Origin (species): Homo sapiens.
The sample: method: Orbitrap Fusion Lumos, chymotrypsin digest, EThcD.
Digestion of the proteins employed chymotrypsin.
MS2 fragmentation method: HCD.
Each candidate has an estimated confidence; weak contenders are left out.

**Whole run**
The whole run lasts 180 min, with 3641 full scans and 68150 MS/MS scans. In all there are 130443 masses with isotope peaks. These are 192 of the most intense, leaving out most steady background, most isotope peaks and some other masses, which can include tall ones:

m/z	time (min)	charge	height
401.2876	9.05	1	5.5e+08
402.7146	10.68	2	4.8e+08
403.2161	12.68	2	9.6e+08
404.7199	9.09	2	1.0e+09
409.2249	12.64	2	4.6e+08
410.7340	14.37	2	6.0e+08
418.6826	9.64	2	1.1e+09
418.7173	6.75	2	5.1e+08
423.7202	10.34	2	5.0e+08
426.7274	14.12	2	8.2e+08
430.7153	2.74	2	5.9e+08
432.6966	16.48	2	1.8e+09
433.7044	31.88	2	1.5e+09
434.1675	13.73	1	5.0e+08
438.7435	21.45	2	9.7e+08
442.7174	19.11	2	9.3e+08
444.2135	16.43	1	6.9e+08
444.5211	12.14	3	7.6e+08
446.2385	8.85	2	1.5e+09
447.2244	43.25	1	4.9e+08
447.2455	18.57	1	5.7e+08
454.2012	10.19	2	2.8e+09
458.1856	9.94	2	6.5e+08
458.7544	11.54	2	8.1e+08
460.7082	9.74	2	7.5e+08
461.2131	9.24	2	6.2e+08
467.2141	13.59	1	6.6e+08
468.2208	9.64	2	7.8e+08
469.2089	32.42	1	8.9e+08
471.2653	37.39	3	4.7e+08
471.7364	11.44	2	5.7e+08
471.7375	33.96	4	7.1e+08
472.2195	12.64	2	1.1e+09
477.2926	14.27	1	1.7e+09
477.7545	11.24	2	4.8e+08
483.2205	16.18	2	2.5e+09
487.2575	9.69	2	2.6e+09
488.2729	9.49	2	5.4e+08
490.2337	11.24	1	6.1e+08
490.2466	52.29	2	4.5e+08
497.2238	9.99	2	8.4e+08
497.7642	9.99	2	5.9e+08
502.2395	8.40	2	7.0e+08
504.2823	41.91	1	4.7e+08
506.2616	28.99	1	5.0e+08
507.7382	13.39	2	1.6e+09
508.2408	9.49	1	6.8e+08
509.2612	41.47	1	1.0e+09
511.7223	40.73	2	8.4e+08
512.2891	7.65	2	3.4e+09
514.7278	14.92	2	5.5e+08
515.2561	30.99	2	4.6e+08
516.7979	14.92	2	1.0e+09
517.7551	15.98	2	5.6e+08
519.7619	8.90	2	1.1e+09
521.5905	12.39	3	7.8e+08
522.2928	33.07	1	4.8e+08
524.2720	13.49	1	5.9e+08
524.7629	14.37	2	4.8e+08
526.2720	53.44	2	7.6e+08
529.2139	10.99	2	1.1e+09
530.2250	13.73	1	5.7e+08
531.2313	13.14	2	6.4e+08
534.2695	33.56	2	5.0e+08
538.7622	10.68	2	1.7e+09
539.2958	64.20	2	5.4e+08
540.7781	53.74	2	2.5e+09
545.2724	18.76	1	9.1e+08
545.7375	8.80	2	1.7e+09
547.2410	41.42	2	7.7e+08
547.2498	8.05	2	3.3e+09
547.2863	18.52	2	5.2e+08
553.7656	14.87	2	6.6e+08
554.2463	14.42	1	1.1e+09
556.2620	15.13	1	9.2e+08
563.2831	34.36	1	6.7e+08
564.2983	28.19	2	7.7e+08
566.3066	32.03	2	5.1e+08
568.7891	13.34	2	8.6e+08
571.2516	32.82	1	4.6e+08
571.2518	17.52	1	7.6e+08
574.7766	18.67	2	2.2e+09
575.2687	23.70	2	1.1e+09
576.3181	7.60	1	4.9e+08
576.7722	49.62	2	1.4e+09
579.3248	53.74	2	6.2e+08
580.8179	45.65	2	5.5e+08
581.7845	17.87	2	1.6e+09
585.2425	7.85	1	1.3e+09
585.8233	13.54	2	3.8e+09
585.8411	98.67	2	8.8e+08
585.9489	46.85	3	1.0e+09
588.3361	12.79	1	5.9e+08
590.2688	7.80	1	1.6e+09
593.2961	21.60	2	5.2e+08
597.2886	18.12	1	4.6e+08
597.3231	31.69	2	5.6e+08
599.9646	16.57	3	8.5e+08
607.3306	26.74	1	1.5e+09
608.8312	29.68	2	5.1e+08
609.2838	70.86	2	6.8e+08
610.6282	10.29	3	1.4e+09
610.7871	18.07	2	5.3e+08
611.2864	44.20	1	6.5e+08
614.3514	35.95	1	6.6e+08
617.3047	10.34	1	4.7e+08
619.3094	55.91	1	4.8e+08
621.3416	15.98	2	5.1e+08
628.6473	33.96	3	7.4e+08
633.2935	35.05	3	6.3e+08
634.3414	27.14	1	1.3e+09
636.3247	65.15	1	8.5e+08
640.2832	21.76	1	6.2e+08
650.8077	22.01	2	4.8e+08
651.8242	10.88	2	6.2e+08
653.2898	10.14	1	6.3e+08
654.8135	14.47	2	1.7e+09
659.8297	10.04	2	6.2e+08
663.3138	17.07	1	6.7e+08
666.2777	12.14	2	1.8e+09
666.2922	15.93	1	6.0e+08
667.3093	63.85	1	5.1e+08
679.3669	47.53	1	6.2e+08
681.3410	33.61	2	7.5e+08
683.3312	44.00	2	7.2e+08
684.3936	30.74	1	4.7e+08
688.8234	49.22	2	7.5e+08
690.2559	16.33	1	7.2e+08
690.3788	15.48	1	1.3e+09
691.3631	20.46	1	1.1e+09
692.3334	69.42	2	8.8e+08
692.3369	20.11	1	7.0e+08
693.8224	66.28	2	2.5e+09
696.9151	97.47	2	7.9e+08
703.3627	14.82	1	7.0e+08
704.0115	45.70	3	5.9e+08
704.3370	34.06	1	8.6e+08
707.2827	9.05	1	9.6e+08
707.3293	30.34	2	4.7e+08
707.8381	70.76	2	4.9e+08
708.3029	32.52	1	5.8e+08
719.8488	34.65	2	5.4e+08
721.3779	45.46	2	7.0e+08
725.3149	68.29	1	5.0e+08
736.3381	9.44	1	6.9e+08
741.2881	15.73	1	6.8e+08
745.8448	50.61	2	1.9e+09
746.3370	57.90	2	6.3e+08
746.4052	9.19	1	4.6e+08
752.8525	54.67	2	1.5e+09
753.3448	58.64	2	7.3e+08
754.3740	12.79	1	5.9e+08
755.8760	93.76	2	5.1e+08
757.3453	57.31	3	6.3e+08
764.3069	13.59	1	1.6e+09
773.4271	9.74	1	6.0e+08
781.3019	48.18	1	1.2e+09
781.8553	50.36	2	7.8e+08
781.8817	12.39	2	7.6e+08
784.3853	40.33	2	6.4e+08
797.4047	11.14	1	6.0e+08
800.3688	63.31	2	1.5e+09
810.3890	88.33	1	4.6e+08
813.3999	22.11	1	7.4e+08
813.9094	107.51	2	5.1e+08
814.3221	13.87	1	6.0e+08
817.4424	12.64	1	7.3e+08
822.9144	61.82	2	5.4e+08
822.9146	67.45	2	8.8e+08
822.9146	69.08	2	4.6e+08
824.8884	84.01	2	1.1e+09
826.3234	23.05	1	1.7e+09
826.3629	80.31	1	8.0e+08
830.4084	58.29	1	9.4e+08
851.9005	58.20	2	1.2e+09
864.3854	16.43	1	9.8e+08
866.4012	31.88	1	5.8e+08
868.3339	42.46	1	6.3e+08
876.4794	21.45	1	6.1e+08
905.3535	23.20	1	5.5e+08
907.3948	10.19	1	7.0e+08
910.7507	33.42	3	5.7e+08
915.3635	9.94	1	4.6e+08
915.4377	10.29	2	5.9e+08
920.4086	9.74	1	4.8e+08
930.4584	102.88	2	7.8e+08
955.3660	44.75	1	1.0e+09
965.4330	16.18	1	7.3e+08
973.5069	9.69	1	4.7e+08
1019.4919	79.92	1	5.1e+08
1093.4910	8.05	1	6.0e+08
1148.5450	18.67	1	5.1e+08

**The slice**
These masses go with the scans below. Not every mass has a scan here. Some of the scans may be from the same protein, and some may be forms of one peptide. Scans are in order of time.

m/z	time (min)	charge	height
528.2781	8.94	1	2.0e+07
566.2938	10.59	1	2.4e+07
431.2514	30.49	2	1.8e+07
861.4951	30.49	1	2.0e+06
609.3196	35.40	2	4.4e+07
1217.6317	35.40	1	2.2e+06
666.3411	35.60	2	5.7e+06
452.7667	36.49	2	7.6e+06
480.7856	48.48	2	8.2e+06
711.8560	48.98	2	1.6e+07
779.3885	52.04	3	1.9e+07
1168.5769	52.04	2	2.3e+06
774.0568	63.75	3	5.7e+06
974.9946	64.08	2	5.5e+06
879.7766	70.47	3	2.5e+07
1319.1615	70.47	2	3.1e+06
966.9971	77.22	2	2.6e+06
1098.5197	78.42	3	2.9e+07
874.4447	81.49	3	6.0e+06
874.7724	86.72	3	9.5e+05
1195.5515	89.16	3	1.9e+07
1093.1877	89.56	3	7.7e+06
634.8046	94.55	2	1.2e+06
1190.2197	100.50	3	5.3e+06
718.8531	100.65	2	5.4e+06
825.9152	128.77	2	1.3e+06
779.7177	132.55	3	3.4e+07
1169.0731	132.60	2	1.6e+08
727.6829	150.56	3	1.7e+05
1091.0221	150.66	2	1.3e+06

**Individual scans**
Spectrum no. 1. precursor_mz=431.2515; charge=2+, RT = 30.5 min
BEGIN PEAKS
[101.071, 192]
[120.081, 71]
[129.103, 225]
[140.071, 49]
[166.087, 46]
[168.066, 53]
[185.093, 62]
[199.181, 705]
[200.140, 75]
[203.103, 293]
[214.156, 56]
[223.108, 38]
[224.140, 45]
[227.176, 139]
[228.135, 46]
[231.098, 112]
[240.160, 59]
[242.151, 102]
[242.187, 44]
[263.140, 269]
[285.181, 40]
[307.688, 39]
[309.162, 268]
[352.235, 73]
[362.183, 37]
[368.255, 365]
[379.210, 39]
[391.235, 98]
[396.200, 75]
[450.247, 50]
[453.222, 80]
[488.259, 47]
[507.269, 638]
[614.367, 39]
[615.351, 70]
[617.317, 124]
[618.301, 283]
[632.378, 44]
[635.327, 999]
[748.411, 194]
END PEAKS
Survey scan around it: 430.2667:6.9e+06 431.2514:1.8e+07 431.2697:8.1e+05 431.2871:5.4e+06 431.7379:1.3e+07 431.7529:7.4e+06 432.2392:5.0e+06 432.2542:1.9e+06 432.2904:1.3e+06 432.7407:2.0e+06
Peak annotations:
- 166.087: y1
- 223.108: y2
- 379.210: y3
- 450.247: y4
- 507.269: y5
- 635.327: y6
- 748.411: y7
- 227.176: b2
- 362.183: y3-NH3
- 618.301: y6-NH3
- 199.181: a2
- 214.156: int. LQ-CO
- 242.151: int. LQ
- 101.071: Q immonium
- 120.081: F immonium
Proposed sequence: LLQGARGF 99%

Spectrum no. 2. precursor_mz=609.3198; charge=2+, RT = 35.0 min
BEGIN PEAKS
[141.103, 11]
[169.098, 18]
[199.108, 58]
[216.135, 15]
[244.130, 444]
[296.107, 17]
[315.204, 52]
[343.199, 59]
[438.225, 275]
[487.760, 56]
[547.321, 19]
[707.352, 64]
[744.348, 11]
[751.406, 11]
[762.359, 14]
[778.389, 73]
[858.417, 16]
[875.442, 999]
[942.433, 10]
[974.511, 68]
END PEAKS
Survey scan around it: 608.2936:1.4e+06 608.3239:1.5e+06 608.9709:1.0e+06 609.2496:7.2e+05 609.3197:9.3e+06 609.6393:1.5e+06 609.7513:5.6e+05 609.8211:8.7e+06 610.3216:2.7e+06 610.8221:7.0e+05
Peak annotations:
- 547.321: y5
- 707.352: y6
- 778.389: y7
- 875.442: y8
- 438.225: y8 2+
- 974.511: y9
- 487.760: y9 2+
- 244.130: b3
- 343.199: b4
- 858.417: y8-NH3
- 216.135: a3
- 315.204: a4
- 141.103: int. PA-CO
- 169.098: int. PA
Proposed sequence: SGVVPAC[Carbamidomethyl]ARSTL 90%

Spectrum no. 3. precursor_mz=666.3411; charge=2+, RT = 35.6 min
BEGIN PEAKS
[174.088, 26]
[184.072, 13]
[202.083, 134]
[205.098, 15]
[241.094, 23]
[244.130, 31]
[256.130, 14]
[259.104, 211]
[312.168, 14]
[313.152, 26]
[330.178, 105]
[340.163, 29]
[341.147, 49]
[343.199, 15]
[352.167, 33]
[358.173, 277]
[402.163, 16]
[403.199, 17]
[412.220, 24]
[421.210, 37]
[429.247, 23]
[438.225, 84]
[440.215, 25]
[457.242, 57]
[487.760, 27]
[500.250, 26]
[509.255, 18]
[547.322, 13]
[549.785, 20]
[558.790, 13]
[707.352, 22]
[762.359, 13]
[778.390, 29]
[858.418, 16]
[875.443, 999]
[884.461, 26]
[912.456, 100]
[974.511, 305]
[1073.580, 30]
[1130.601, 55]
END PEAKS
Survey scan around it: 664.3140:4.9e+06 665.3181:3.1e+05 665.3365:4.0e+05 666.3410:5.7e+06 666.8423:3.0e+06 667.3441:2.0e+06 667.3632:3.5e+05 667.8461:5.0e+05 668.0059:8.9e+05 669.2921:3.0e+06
Compared with scan 2, the neutral mass is about 114.04 Da heavier. Shared peaks include that scan's y5, y6, y7, y8, y8 2+, y9 and y9 2+. Moved by the same mass: scan 2's b3 to 358.173 (b4 here), b4 to 457.242 (b5 here).
Peak annotations:
- 547.322: y5
- 707.352: y6
- 778.390: y7
- 875.443: y8
- 438.225: y8 2+
- 974.511: y9
- 487.760: y9 2+
- 1073.580: y10
- 1130.601: y11
- 202.083: b2
- 259.104: b3
- 358.173: b4
- 457.242: b5
- 858.418: y8-NH3
- 184.072: b2-H2O
- 241.094: b3-H2O
- 340.163: b4-H2O
- 341.147: b4-NH3
- 440.215: b5-NH3
- 174.088: a2
- 330.178: a4
- 429.247: a5
- 244.130: int. SGV
- 343.199: int. SGVV
Proposed sequence: NSGVVPAC[Carbamidomethyl]ARSTL 99%

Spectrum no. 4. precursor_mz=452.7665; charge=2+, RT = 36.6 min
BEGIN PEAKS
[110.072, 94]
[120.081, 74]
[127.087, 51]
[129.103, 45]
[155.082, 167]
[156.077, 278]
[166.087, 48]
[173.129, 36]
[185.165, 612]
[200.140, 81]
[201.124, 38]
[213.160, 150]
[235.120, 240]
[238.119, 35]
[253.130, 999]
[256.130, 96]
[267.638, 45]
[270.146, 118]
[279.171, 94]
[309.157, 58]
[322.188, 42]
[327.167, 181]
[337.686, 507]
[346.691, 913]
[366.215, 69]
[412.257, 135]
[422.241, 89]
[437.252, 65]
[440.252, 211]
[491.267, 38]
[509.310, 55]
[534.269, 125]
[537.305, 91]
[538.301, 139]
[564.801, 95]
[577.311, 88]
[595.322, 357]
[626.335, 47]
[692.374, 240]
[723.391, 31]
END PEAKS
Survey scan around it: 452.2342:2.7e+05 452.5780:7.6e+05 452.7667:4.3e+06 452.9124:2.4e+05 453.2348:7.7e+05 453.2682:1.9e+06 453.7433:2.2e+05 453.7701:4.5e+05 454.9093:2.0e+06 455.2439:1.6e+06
Peak annotations:
- 156.077: y1
- 253.130: y2
- 366.215: y3
- 437.252: y4
- 538.301: y5
- 595.322: y6
- 692.374: y7
- 346.691: y7 2+
- 213.160: b2
- 235.120: y2-H2O
- 577.311: y6-H2O
- 337.686: y7-H2O 2+
- 185.165: a2
- 127.087: int. PG-CO
- 155.082: int. PG
- 238.119: int. PGT-H2O
- 256.130: int. PGT
- 327.167: int. PGTA
- 440.252: int. PGTAL
- 537.305: int. PGTALP
- 110.072: H immonium
Proposed sequence: LVPGTALPH 99%

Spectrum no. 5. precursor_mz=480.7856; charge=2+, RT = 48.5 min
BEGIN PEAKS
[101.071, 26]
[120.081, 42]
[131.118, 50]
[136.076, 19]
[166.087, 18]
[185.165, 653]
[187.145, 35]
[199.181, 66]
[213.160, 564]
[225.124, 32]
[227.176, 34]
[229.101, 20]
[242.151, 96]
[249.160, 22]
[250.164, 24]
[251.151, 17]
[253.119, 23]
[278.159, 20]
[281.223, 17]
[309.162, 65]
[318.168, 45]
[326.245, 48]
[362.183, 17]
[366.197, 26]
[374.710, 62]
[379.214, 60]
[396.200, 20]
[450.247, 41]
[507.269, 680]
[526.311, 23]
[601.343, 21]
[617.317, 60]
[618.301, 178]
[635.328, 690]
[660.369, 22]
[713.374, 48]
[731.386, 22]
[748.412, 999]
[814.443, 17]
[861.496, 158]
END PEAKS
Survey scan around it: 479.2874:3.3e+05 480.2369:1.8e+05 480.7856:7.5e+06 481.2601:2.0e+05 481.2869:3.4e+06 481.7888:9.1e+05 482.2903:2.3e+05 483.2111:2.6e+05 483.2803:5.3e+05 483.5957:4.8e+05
Against scan 1, this peptide measures about 99.07 Da heavier. Recurring here: that scan's y1, y3, y4, y5, y6 and y7. Shifted by that mass: scan 1's b2 to 326.245 (b3 here).
Peak annotations:
- 166.087: y1
- 379.214: y3
- 450.247: y4
- 507.269: y5
- 635.328: y6
- 318.168: y6 2+
- 748.412: y7
- 374.710: y7 2+
- 861.496: y8
- 213.160: b2
- 326.245: b3
- 362.183: y3-NH3
- 618.301: y6-NH3
- 731.386: y7-NH3
- 366.197: y7-NH3 2+
- 185.165: a2
- 199.181: int. LL-CO
- 227.176: int. LL
- 242.151: int. LQ
- 101.071: Q immonium
- 120.081: F immonium
Proposed sequence: VLLQGARGF 99%

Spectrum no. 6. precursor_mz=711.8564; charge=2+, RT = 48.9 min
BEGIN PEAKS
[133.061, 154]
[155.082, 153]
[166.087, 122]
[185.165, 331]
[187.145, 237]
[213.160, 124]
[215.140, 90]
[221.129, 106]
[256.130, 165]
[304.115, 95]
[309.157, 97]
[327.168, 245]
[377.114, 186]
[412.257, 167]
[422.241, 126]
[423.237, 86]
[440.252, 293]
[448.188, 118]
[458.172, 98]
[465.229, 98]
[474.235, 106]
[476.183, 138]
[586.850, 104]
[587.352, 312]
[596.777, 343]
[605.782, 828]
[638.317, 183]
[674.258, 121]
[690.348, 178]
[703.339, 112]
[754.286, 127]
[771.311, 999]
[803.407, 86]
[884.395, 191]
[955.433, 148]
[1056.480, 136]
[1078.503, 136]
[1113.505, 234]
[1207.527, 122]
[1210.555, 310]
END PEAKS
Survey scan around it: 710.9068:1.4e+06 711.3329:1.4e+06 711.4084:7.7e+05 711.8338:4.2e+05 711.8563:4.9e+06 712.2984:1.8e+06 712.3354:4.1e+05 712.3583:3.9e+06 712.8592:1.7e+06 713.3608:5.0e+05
Against scan 4, the neutral mass is about 518.18 Da heavier. The peaks in common include that scan's b2. Shifted by that mass: that scan's y1 to 674.258 (y6 here), y2 to 771.311 (y7 here), y3 to 884.395 (y8 here), y4 to 955.433 (y9 here), y5 to 1056.480 (y10 here).
Peak annotations:
- 133.061: y1
- 674.258: y6
- 771.311: y7
- 884.395: y8
- 955.433: y9
- 1056.480: y10
- 1113.505: y11
- 1210.555: y12
- 605.782: y12 2+
- 213.160: b2
- 754.286: y7-NH3
- 596.777: y12-H2O 2+
- 185.165: a2
- 703.339: p-NH3 2+
- 155.082: int. PG
- 256.130: int. PGT
- 327.168: int. PGTA
- 440.252: int. PGTAL
Proposed sequence: LVPGTALPHEGSMN 99%

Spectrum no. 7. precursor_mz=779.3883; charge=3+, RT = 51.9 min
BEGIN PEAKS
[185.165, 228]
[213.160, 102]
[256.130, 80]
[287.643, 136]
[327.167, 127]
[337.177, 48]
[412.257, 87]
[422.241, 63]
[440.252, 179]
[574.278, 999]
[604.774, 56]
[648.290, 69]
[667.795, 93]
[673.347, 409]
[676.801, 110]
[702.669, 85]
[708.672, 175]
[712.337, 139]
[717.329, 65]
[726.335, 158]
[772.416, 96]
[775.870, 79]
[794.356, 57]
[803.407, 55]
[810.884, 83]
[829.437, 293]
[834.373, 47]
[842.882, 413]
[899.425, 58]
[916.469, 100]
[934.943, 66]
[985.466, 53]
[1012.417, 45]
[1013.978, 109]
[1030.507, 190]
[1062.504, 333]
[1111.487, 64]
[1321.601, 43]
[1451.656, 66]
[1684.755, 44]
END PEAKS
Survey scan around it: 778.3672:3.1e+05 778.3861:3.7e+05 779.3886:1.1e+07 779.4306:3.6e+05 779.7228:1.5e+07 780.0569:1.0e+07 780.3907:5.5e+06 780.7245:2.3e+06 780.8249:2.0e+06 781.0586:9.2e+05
Compared with scan 6, this peptide measures about 913.44 Da heavier. Recurring here: that scan's b2. Shifted by that mass, divided by the ion's charge: that scan's y7 to 1684.755 (y16 here), y12 2+ to 1062.504 (y21 2+ here).
Peak annotations:
- 574.278: y5
- 287.643: y5 2+
- 673.347: y6
- 337.177: y6 2+
- 772.416: y7
- 829.437: y8
- 916.469: y9
- 1030.507: y10
- 1321.601: y13
- 794.356: y15 2+
- 1684.755: y16
- 842.882: y16 2+
- 899.425: y17 2+
- 934.943: y18 2+
- 985.466: y19 2+
- 1013.978: y20 2+
- 1062.504: y21 2+
- 708.672: y21 3+
- 213.160: b2
- 810.884: y16-CH4SO 2+
- 834.373: y16-NH3 2+
- 185.165: a2
- 256.130: int. PGT
- 327.167: int. PGTA
- 440.252: int. PGTAL
Proposed sequence: LVPGTALPHEGSM[Oxidation]NSGVVPAC[Carbamidomethyl]AR 99%

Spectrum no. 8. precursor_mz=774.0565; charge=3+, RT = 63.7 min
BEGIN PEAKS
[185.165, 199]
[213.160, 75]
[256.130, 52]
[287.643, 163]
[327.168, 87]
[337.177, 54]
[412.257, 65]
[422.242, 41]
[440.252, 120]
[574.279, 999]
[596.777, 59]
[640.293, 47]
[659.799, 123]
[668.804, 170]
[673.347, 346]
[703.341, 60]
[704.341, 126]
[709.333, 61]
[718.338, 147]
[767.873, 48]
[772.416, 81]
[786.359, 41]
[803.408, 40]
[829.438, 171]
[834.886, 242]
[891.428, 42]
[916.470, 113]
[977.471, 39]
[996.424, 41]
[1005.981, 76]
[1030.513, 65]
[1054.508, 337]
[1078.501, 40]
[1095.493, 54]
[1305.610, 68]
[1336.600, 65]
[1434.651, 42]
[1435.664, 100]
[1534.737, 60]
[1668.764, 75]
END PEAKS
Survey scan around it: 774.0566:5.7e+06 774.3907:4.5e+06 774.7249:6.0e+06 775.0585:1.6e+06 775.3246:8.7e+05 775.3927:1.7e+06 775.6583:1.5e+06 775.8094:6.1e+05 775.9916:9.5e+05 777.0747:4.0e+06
Against scan 7, this peptide measures about 16.00 Da lighter. Recurring here: that scan's y5, y5 2+, y6, y6 2+, y7, y8, y9 and y10. Moved by the same mass, divided by the ion's charge: that scan's y13 to 1305.610, y15 2+ to 786.359, y16 to 1668.764, y16 2+ to 834.886, y17 2+ to 891.428.
Peak annotations:
- 574.279: y5
- 287.643: y5 2+
- 673.347: y6
- 337.177: y6 2+
- 772.416: y7
- 829.438: y8
- 916.470: y9
- 1030.513: y10
- 1305.610: y13
- 1434.651: y14
- 786.359: y15 2+
- 1668.764: y16
- 834.886: y16 2+
- 891.428: y17 2+
- 977.471: y19 2+
- 1005.981: y20 2+
- 1054.508: y21 2+
- 703.341: y21 3+
- 213.160: b2
- 185.165: a2
- 256.130: int. PGT
- 327.168: int. PGTA
- 440.252: int. PGTAL
Proposed sequence: LVPGTALPHEGSMNSGVVPAC[Carbamidomethyl]AR 99%

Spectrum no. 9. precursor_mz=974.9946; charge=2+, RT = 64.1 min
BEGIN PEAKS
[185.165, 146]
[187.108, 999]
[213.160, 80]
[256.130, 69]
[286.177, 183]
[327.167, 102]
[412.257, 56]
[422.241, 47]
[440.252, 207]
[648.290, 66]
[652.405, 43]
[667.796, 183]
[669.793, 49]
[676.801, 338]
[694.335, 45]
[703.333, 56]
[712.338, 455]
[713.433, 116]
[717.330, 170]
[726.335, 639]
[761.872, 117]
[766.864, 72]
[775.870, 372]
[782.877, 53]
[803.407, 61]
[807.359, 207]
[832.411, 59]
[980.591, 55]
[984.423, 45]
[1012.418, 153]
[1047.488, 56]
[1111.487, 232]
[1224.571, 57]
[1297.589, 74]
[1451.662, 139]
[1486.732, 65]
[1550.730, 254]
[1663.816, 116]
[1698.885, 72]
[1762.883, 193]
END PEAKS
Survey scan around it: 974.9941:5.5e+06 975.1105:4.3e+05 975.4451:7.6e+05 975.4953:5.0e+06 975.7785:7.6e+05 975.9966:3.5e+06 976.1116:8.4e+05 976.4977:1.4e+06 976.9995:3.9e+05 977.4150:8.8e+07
Relative to scan 7, the neutral mass is about 387.17 Da lighter. Shared peaks include scan 7's b2. Moved by the same mass: scan 7's y5 to 187.108 (y2 here), y6 to 286.177 (y3 here), y16 to 1297.589 (y13 here).
Peak annotations:
- 187.108: y2
- 286.177: y3
- 1297.589: y13
- 213.160: b2
- 652.405: b7
- 782.877: b16 2+
- 1663.816: b17
- 832.411: b17 2+
- 1762.883: b18
- 1698.885: b18-CH4SO
- 185.165: a2
- 256.130: int. PGT
- 327.167: int. PGTA
- 440.252: int. PGTAL
Proposed sequence: LVPGTALPHEGSM[Oxidation]NSGVVPA 85%; else something unlisted 15%

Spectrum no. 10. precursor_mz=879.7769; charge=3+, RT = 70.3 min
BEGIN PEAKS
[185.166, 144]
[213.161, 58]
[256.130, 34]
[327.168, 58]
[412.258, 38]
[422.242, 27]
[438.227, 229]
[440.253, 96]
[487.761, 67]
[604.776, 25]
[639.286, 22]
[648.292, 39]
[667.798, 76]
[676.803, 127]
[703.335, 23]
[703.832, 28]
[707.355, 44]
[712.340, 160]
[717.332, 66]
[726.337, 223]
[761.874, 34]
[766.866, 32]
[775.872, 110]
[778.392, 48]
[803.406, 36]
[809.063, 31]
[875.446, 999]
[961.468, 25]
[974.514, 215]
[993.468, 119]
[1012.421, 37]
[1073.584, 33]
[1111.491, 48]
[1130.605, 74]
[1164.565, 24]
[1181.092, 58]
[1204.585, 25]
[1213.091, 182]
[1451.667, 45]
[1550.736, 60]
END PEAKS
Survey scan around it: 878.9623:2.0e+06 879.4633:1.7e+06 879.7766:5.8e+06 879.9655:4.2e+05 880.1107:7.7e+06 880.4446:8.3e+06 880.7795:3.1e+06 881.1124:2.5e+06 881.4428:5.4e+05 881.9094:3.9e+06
Relative to scan 7, this peptide measures about 301.17 Da heavier. Shared peaks include that scan's b2. Shifted by that mass, divided by the ion's charge: that scan's y5 to 875.446 (y8 here), y5 2+ to 438.227 (y8 2+ here), y6 to 974.514 (y9 here), y6 2+ to 487.761 (y9 2+ here), y7 to 1073.584 (y10 here).
Peak annotations:
- 707.355: y6
- 778.392: y7
- 875.446: y8
- 438.227: y8 2+
- 974.514: y9
- 487.761: y9 2+
- 1073.584: y10
- 1130.605: y11
- 993.468: y19 2+
- 1164.565: y23 2+
- 1213.091: y24 2+
- 809.063: y24 3+
- 213.161: b2
- 961.468: y19-CH4SO 2+
- 1181.092: y24-CH4SO 2+
- 1204.585: y24-NH3 2+
- 185.166: a2
- 256.130: int. PGT
- 327.168: int. PGTA
- 440.253: int. PGTAL
Proposed sequence: LVPGTALPHEGSM[Oxidation]NSGVVPAC[Carbamidomethyl]ARSTL 90%

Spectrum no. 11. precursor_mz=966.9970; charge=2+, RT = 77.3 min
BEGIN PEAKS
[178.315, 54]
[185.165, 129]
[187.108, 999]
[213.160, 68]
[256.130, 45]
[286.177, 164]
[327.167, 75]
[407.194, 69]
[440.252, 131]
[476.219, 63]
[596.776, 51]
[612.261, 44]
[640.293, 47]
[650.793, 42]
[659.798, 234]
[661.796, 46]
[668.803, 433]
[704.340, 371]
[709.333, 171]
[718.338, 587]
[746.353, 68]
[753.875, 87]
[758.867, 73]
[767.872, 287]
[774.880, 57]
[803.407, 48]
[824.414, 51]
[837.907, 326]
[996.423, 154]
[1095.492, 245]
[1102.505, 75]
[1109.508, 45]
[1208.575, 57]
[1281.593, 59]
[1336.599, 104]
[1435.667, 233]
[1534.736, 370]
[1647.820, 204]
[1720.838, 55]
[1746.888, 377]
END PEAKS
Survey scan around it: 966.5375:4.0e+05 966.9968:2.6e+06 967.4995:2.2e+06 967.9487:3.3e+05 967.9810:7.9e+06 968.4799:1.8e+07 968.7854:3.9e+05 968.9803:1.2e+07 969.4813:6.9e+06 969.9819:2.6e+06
Compared with scan 9, the neutral mass is about 16.00 Da lighter. Recurring here: that scan's b2, y2 and y3. Moved by the same mass, divided by the ion's charge: that scan's b16 2+ to 774.880, b17 to 1647.820, b17 2+ to 824.414, b18 to 1746.888, y13 to 1281.593.
Peak annotations:
- 187.108: y2
- 286.177: y3
- 1281.593: y13
- 1720.838: y18
- 213.160: b2
- 774.880: b16 2+
- 1647.820: b17
- 824.414: b17 2+
- 1746.888: b18
- 185.165: a2
- 256.130: int. PGT
- 327.167: int. PGTA
- 440.252: int. PGTAL
Proposed sequence: LVPGTALPHEGSMNSGVVPA 90%

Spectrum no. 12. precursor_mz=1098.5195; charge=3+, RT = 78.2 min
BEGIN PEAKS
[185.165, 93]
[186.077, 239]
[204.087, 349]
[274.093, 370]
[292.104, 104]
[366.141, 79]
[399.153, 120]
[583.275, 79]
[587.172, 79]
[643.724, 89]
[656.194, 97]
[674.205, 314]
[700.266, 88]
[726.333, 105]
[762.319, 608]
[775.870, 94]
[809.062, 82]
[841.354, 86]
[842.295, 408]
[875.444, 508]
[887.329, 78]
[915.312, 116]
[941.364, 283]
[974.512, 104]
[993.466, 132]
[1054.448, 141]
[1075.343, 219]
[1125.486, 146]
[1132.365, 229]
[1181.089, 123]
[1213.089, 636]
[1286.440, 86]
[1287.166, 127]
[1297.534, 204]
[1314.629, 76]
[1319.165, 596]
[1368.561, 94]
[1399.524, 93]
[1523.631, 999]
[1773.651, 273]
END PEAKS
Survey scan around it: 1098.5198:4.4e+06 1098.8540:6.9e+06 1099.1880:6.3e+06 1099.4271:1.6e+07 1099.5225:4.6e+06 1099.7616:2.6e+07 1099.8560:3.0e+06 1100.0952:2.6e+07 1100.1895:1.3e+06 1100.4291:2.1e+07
Peak annotations: -
Proposed sequence: none found

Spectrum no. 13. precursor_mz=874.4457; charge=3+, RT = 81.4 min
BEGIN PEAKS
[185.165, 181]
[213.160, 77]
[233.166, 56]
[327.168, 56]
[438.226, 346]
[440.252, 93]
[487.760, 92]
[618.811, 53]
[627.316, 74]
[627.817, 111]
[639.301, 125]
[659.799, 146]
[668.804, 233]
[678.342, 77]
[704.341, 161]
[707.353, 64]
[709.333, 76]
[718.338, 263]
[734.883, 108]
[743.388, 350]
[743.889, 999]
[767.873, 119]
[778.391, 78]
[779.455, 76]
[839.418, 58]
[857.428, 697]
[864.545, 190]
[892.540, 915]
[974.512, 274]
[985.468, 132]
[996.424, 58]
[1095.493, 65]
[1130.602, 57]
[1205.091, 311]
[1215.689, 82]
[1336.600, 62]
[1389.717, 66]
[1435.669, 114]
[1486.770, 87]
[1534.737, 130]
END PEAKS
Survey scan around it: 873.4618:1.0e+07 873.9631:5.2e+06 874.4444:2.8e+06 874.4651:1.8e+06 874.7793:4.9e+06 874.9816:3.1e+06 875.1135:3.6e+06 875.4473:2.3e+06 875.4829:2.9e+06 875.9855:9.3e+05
Against scan 10, the neutral mass is about 15.99 Da lighter. Shared peaks include that scan's b2, y6, y7, y8 2+, y9, y9 2+ and y11. Moved by the same mass, divided by the ion's charge: that scan's y19 2+ to 985.468, y24 2+ to 1205.091.
Peak annotations:
- 707.353: y6
- 778.391: y7
- 438.226: y8 2+
- 974.512: y9
- 487.760: y9 2+
- 1130.602: y11
- 985.468: y19 2+
- 1205.091: y24 2+
- 213.160: b2
- 857.428: y8-H2O
- 185.165: a2
- 327.168: int. PGTA
- 440.252: int. PGTAL
Proposed sequence: LVPGTALPHEGSMNSGVVPAC[Carbamidomethyl]ARSTL 90%

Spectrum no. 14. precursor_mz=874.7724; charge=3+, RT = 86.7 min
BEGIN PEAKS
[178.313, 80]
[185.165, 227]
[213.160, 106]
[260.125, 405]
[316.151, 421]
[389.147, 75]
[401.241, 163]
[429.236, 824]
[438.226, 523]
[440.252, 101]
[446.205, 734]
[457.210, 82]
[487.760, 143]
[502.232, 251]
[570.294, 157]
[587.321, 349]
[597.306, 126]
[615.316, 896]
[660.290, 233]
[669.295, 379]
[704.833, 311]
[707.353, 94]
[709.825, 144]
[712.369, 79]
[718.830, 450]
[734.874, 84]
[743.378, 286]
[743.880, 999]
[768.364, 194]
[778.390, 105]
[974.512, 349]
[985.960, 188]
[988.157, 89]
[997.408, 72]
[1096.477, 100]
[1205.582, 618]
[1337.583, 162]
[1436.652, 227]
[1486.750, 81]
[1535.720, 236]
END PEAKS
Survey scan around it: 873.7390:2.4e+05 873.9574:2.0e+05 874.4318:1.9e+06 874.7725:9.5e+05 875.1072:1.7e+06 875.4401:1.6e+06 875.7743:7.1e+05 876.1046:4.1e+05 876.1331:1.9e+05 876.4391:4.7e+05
Peak annotations:
- 707.353: y6
- 778.390: y7
- 438.226: y8 2+
- 974.512: y9
- 487.760: y9 2+
- 985.960: y19 2+
- 1205.582: y24 2+
- 213.160: b2
- 185.165: a2
- 440.252: int. PGTAL
Proposed sequence: LVPGTALPHEGSMN[Deamidated]SGVVPAC[Carbamidomethyl]ARSTL 50%; else something unlisted 50%

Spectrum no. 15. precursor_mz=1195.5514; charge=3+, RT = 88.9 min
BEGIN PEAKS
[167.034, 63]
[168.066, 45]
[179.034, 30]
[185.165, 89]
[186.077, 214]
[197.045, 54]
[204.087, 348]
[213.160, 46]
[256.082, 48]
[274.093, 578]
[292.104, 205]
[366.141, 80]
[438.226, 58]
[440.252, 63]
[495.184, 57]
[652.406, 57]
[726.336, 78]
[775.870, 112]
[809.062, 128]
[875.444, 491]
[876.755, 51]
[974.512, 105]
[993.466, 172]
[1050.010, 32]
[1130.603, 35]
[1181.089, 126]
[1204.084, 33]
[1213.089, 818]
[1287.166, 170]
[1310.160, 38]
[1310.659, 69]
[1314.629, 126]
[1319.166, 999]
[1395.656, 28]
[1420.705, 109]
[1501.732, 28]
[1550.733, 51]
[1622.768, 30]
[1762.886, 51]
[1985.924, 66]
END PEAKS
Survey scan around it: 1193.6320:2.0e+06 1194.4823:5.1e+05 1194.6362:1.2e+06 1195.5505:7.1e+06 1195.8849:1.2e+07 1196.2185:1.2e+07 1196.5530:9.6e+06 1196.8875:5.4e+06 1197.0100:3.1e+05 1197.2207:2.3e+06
Peak annotations: -
Proposed sequence: no confident match

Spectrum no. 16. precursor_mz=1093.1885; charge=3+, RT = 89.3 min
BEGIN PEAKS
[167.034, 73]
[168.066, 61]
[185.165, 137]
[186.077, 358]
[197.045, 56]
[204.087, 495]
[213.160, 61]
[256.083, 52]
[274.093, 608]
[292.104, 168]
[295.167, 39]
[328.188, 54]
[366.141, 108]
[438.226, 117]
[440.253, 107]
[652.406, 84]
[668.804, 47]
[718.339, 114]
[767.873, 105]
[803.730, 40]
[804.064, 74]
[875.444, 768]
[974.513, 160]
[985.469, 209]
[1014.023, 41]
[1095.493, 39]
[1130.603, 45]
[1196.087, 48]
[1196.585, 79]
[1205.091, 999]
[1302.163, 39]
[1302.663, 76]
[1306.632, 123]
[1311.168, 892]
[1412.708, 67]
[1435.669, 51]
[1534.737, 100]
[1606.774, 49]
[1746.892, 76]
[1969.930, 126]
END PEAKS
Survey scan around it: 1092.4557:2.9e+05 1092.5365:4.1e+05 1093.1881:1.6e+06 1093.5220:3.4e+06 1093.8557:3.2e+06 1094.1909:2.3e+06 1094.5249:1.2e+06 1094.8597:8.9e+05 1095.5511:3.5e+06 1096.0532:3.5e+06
Peak annotations: -
Proposed sequence: unknown

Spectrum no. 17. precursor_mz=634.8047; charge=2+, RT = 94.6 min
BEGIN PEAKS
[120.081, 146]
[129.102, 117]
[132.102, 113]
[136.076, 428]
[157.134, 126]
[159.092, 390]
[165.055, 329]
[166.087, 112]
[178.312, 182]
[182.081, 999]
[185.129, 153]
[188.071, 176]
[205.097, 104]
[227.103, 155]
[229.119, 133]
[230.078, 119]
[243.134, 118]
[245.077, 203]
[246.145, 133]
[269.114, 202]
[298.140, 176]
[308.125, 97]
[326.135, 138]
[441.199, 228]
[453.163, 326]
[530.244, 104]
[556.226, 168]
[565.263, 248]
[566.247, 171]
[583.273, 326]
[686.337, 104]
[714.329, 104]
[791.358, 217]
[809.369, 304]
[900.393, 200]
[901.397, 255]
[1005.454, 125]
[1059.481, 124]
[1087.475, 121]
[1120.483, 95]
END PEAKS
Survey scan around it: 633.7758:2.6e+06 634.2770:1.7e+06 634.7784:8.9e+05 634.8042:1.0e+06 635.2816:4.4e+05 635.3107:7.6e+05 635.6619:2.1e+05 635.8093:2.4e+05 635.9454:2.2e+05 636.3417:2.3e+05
Peak annotations:
- 132.102: y1
- 246.145: y2
- 686.337: y6
- 583.273: b5
- 809.369: b7
- 229.119: y2-NH3
- 453.163: b4-NH3
- 565.263: b5-H2O
- 566.247: b5-NH3
- 791.358: b7-H2O
- 1005.454: b9-H2O
- 1120.483: b10-NH3
- 441.199: int. PEVD
Proposed sequence: QPDELPEVDNL 90%

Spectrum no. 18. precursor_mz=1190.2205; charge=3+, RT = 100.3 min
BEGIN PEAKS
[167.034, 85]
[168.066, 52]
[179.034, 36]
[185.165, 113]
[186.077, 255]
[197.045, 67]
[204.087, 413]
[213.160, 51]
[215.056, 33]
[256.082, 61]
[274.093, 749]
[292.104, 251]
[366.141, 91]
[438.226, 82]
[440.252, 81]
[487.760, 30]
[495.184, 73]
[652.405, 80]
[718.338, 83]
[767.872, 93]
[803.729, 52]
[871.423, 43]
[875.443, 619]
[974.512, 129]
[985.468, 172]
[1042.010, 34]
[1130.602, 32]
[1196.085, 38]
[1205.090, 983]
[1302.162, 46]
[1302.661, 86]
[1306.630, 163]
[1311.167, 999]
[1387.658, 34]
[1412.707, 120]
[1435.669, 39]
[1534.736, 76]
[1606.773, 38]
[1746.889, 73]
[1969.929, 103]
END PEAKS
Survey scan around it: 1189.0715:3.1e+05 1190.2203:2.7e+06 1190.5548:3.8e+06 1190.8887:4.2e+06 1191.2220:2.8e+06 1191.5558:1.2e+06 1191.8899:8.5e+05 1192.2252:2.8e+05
Peak annotations: -
Proposed sequence: unknown

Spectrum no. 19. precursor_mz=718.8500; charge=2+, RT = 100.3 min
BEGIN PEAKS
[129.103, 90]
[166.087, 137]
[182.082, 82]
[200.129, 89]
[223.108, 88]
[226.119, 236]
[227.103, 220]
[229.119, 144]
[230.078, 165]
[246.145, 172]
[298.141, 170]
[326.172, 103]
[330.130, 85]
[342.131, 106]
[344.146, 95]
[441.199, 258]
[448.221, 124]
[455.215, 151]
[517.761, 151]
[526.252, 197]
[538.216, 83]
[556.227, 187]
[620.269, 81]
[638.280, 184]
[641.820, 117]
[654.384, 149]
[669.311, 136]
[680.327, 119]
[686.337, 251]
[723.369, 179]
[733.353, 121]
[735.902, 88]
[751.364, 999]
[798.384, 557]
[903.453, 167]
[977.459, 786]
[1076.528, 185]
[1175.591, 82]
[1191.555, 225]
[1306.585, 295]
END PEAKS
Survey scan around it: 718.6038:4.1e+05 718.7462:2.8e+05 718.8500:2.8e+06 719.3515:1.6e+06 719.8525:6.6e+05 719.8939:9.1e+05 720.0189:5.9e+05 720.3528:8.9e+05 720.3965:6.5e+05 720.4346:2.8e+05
Compared with scan 17, the neutral mass is about 168.09 Da heavier. Recurring here: scan 17's y2 and y6. Shifted by that mass: scan 17's b5 to 751.364 (b7 here), b7 to 977.459 (b9 here).
Peak annotations:
- 246.145: y2
- 686.337: y6
- 638.280: b6
- 751.364: b7
- 977.459: b9
- 1076.528: b10
- 1191.555: b11
- 229.119: y2-NH3
- 344.146: y3-NH3
- 669.311: y6-NH3
- 620.269: b6-H2O
- 733.353: b7-H2O
- 723.369: a7
- 226.119: int. PQ
- 227.103: int. PE
- 230.078: int. DN
- 326.172: int. PEV
- 342.131: int. PDE
- 441.199: int. PEVD
- 455.215: int. PDEL
- 680.327: int. PQPDEL
Proposed sequence: APQPDELPEVDNL 90%

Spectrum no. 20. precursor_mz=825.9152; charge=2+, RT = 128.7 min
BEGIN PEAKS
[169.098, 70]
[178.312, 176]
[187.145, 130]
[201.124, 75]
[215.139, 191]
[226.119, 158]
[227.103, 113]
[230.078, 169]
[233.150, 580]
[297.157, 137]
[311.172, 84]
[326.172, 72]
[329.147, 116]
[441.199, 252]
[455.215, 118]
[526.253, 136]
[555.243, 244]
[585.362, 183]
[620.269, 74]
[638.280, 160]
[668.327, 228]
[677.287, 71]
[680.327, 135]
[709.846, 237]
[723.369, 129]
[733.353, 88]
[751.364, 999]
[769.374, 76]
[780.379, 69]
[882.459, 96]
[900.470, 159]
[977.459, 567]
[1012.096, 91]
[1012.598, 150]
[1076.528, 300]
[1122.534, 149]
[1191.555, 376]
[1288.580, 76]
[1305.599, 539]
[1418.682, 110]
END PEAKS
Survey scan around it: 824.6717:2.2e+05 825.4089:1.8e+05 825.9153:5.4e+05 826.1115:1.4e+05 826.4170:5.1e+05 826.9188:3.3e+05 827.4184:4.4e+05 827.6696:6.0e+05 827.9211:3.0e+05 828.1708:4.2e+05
Compared with scan 19, the neutral mass is about 214.13 Da heavier. Shared peaks include scan 19's b6, b7, b9, b10 and b11. Moved by the same mass: scan 19's y6 to 900.470 (y8 here).
Peak annotations:
- 233.150: y2
- 900.470: y8
- 169.098: b2
- 297.157: b3
- 638.280: b6
- 751.364: b7
- 977.459: b9
- 1076.528: b10
- 1191.555: b11
- 1305.599: b12
- 1418.682: b13
- 215.139: y2-H2O
- 882.459: y8-H2O
- 620.269: b6-H2O
- 733.353: b7-H2O
- 1288.580: b12-NH3
- 723.369: a7
- 226.119: int. PQ
- 227.103: int. PE
- 230.078: int. DN
- 326.172: int. PEV
- 329.147: int. VDN
- 441.199: int. PEVD
- 455.215: int. PDEL
- 555.243: int. PEVDN
- 668.327: int. PEVDNL
- 680.327: int. PQPDEL
Proposed sequence: APQPDELPEVDNLTL 98%

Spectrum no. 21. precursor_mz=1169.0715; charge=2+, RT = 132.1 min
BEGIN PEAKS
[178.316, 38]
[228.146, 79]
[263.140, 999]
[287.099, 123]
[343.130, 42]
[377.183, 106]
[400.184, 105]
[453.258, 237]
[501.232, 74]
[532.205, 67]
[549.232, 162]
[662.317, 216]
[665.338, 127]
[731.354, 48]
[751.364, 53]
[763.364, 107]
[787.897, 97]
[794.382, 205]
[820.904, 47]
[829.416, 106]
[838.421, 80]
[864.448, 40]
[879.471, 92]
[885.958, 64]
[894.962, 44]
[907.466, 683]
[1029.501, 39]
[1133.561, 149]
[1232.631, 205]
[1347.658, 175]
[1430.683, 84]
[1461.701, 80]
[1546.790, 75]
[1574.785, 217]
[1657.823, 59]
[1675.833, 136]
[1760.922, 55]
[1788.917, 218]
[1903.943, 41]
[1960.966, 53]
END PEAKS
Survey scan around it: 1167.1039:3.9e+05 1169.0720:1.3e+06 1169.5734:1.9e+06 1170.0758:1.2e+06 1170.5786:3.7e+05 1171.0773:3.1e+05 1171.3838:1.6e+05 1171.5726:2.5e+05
Peak annotations:
- 263.140: y2
- 377.183: y3
- 549.232: y5
- 662.317: y6
- 763.364: y7
- 1430.683: y13
- 228.146: b2
- 453.258: b4
- 665.338: b6
- 794.382: b7
- 907.466: b8
- 1133.561: b10
- 1232.631: b11
- 1347.658: b12
- 1461.701: b13
- 731.354: b13 2+
- 1574.785: b14
- 787.897: b14 2+
- 1675.833: b15
- 838.421: b15 2+
- 1788.917: b16
- 894.962: b16 2+
- 1903.943: b17
- 1960.966: b18
- 532.205: y5-NH3
- 1657.823: b15-H2O
- 829.416: b15-H2O 2+
- 885.958: b16-H2O 2+
- 1029.501: b19-NH3 2+
- 879.471: a8
- 1546.790: a14
- 1760.922: a16
- 287.099: int. DGN
- 400.184: int. LDGN
Proposed sequence: RAPQPDELPEVDNLTLDGNPF 99%

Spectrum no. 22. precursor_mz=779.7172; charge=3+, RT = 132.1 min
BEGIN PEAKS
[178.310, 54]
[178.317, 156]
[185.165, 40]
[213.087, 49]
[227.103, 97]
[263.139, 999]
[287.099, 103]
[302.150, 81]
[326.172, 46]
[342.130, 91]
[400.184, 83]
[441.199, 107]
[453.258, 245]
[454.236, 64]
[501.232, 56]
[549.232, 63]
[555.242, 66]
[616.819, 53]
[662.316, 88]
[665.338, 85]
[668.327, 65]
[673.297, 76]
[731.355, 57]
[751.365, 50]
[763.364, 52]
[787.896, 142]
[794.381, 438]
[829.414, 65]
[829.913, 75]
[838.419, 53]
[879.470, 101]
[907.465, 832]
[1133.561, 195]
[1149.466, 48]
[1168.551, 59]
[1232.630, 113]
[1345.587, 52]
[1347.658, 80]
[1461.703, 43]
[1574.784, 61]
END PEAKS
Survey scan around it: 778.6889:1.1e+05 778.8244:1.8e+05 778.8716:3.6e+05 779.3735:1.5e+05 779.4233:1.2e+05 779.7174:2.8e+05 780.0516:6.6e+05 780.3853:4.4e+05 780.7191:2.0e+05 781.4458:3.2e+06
The same neutral mass as scan 21, at another charge and at about the same time. Recurring here: scan 21's b13 2+, b14, b14 2+, b15 2+, y2, y5, y6 and y7.
Peak annotations:
- 263.139: y2
- 549.232: y5
- 662.316: y6
- 763.364: y7
- 453.258: b4
- 665.338: b6
- 794.381: b7
- 907.465: b8
- 454.236: b8 2+
- 1133.561: b10
- 1232.630: b11
- 616.819: b11 2+
- 1347.658: b12
- 1461.703: b13
- 731.355: b13 2+
- 1574.784: b14
- 787.896: b14 2+
- 838.419: b15 2+
- 829.414: b15-H2O 2+
- 829.913: b15-NH3 2+
- 879.470: a8
- 213.087: int. PD
- 227.103: int. PE
- 287.099: int. DGN
- 326.172: int. PEV
- 342.130: int. PDE
- 400.184: int. LDGN
- 441.199: int. PEVD
- 555.242: int. PEVDN
- 668.327: int. PEVDNL
Proposed sequence: RAPQPDELPEVDNLTLDGNPF 99%

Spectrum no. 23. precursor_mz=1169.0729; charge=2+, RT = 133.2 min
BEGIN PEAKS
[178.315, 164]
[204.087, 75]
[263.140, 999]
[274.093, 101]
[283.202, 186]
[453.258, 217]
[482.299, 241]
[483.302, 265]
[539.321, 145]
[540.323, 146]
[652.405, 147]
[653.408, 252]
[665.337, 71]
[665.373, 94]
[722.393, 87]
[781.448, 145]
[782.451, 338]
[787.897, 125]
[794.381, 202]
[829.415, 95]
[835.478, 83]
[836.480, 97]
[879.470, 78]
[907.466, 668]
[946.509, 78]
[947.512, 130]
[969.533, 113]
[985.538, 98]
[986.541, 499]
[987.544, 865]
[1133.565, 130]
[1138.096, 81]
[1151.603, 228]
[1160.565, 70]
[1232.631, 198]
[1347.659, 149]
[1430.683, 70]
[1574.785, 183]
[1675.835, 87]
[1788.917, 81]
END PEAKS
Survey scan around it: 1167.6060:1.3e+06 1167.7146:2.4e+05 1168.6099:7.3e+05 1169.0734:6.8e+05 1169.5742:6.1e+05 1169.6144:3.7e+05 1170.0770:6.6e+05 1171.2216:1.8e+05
The same neutral mass as scan 22, in a different charge state. The peaks in common include that scan's b7, b8, b10, b11, b12, b14, b14 2+ and y2.
Peak annotations:
- 263.140: y2
- 1430.683: y13
- 453.258: b4
- 665.337: b6
- 794.381: b7
- 907.466: b8
- 1133.565: b10
- 1232.631: b11
- 1347.659: b12
- 1574.785: b14
- 787.897: b14 2+
- 1675.835: b15
- 1788.917: b16
- 829.415: b15-H2O 2+
- 879.470: a8
- 1160.565: p-NH3 2+
Proposed sequence: RAPQPDELPEVDNLTLDGNPF 99%

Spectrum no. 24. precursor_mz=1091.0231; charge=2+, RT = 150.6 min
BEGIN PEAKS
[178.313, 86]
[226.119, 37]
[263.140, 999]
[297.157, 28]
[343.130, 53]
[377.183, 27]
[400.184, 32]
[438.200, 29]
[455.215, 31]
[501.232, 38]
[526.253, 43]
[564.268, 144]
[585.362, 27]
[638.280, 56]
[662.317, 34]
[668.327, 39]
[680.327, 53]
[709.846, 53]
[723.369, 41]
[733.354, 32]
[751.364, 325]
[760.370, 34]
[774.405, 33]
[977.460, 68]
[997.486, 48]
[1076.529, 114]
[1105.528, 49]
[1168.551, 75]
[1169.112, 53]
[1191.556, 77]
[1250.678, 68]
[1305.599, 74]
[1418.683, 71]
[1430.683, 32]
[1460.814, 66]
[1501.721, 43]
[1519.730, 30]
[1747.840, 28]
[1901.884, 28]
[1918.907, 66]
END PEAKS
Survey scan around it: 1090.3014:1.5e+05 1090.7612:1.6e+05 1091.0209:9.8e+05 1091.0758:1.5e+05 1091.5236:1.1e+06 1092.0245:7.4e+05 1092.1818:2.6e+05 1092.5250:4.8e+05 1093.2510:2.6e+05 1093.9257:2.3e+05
Against scan 21, the neutral mass is about 156.10 Da lighter. The peaks in common include that scan's y2, y3, y6 and y13. Moved by the same mass: that scan's b4 to 297.157 (b3 here), b7 to 638.280 (b6 here), b8 to 751.364 (b7 here), b10 to 977.460 (b9 here), b11 to 1076.529 (b10 here).
Peak annotations:
- 263.140: y2
- 377.183: y3
- 662.317: y6
- 1105.528: y10
- 1430.683: y13
- 297.157: b3
- 638.280: b6
- 751.364: b7
- 977.460: b9
- 1076.529: b10
- 1191.556: b11
- 1305.599: b12
- 1418.683: b13
- 1519.730: b14
- 1747.840: b16
- 1918.907: b18
- 733.354: b7-H2O
- 1501.721: b14-H2O
- 1901.884: b18-NH3
- 723.369: a7
- 226.119: int. PQ
- 400.184: int. LDGN
- 438.200: int. PQPD
- 455.215: int. PDEL
- 668.327: int. PEVDNL
- 680.327: int. PQPDEL
Proposed sequence: APQPDELPEVDNLTLDGNPF 99%

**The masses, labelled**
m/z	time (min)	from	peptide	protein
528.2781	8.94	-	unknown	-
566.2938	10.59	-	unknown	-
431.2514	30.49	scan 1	LLQGARGF	CD14
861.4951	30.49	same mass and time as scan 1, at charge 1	LLQGARGF	CD14
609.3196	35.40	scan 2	SGVVPAC[Carbamidomethyl]ARSTL	CD14
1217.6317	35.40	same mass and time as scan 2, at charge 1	SGVVPAC[Carbamidomethyl]ARSTL	CD14
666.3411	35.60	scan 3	NSGVVPAC[Carbamidomethyl]ARSTL	CD14
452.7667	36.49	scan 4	LVPGTALPH	CD14
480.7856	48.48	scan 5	VLLQGARGF	CD14
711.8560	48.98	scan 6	LVPGTALPHEGSMN	CD14
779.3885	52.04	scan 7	LVPGTALPHEGSM[Oxidation]NSGVVPAC[Carbamidomethyl]AR	CD14
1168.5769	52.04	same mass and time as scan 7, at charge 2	LVPGTALPHEGSM[Oxidation]NSGVVPAC[Carbamidomethyl]AR	CD14
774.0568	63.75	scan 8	LVPGTALPHEGSMNSGVVPAC[Carbamidomethyl]AR	CD14
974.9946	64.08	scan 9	LVPGTALPHEGSM[Oxidation]NSGVVPA	CD14
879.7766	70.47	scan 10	LVPGTALPHEGSM[Oxidation]NSGVVPAC[Carbamidomethyl]ARSTL	CD14
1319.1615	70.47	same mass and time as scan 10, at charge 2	LVPGTALPHEGSM[Oxidation]NSGVVPAC[Carbamidomethyl]ARSTL	CD14
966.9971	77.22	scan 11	LVPGTALPHEGSMNSGVVPA	CD14
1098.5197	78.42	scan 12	unknown	-
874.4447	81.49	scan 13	LVPGTALPHEGSMNSGVVPAC[Carbamidomethyl]ARSTL	CD14
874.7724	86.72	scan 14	LVPGTALPHEGSMN[Deamidated]SGVVPAC[Carbamidomethyl]ARSTL (only a guess)	CD14, if the peptide is right
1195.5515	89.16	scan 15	unknown	-
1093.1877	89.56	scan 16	unknown	-
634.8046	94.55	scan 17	QPDELPEVDNL	CD14
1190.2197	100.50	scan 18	unknown	-
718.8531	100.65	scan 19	APQPDELPEVDNL	CD14
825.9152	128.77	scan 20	APQPDELPEVDNLTL	CD14
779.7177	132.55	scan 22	RAPQPDELPEVDNLTLDGNPF	CD14
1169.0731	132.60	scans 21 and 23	RAPQPDELPEVDNLTLDGNPF	CD14
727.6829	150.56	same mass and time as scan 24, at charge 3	APQPDELPEVDNLTLDGNPF	CD14
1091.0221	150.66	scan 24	APQPDELPEVDNLTLDGNPF	CD14

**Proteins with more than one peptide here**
- Scans 1, 2, 3, 4, 5, 6, 7, 8, 9, 10, 11, 13, 17, 19, 20, 21, 22, 23 and 24: 14 peptides of Monocyte differentiation antigen CD14 (CD14, P08571). These scans cover residues 311-357 and 366-374 of its 375 residues. Scan 14 may belong here too.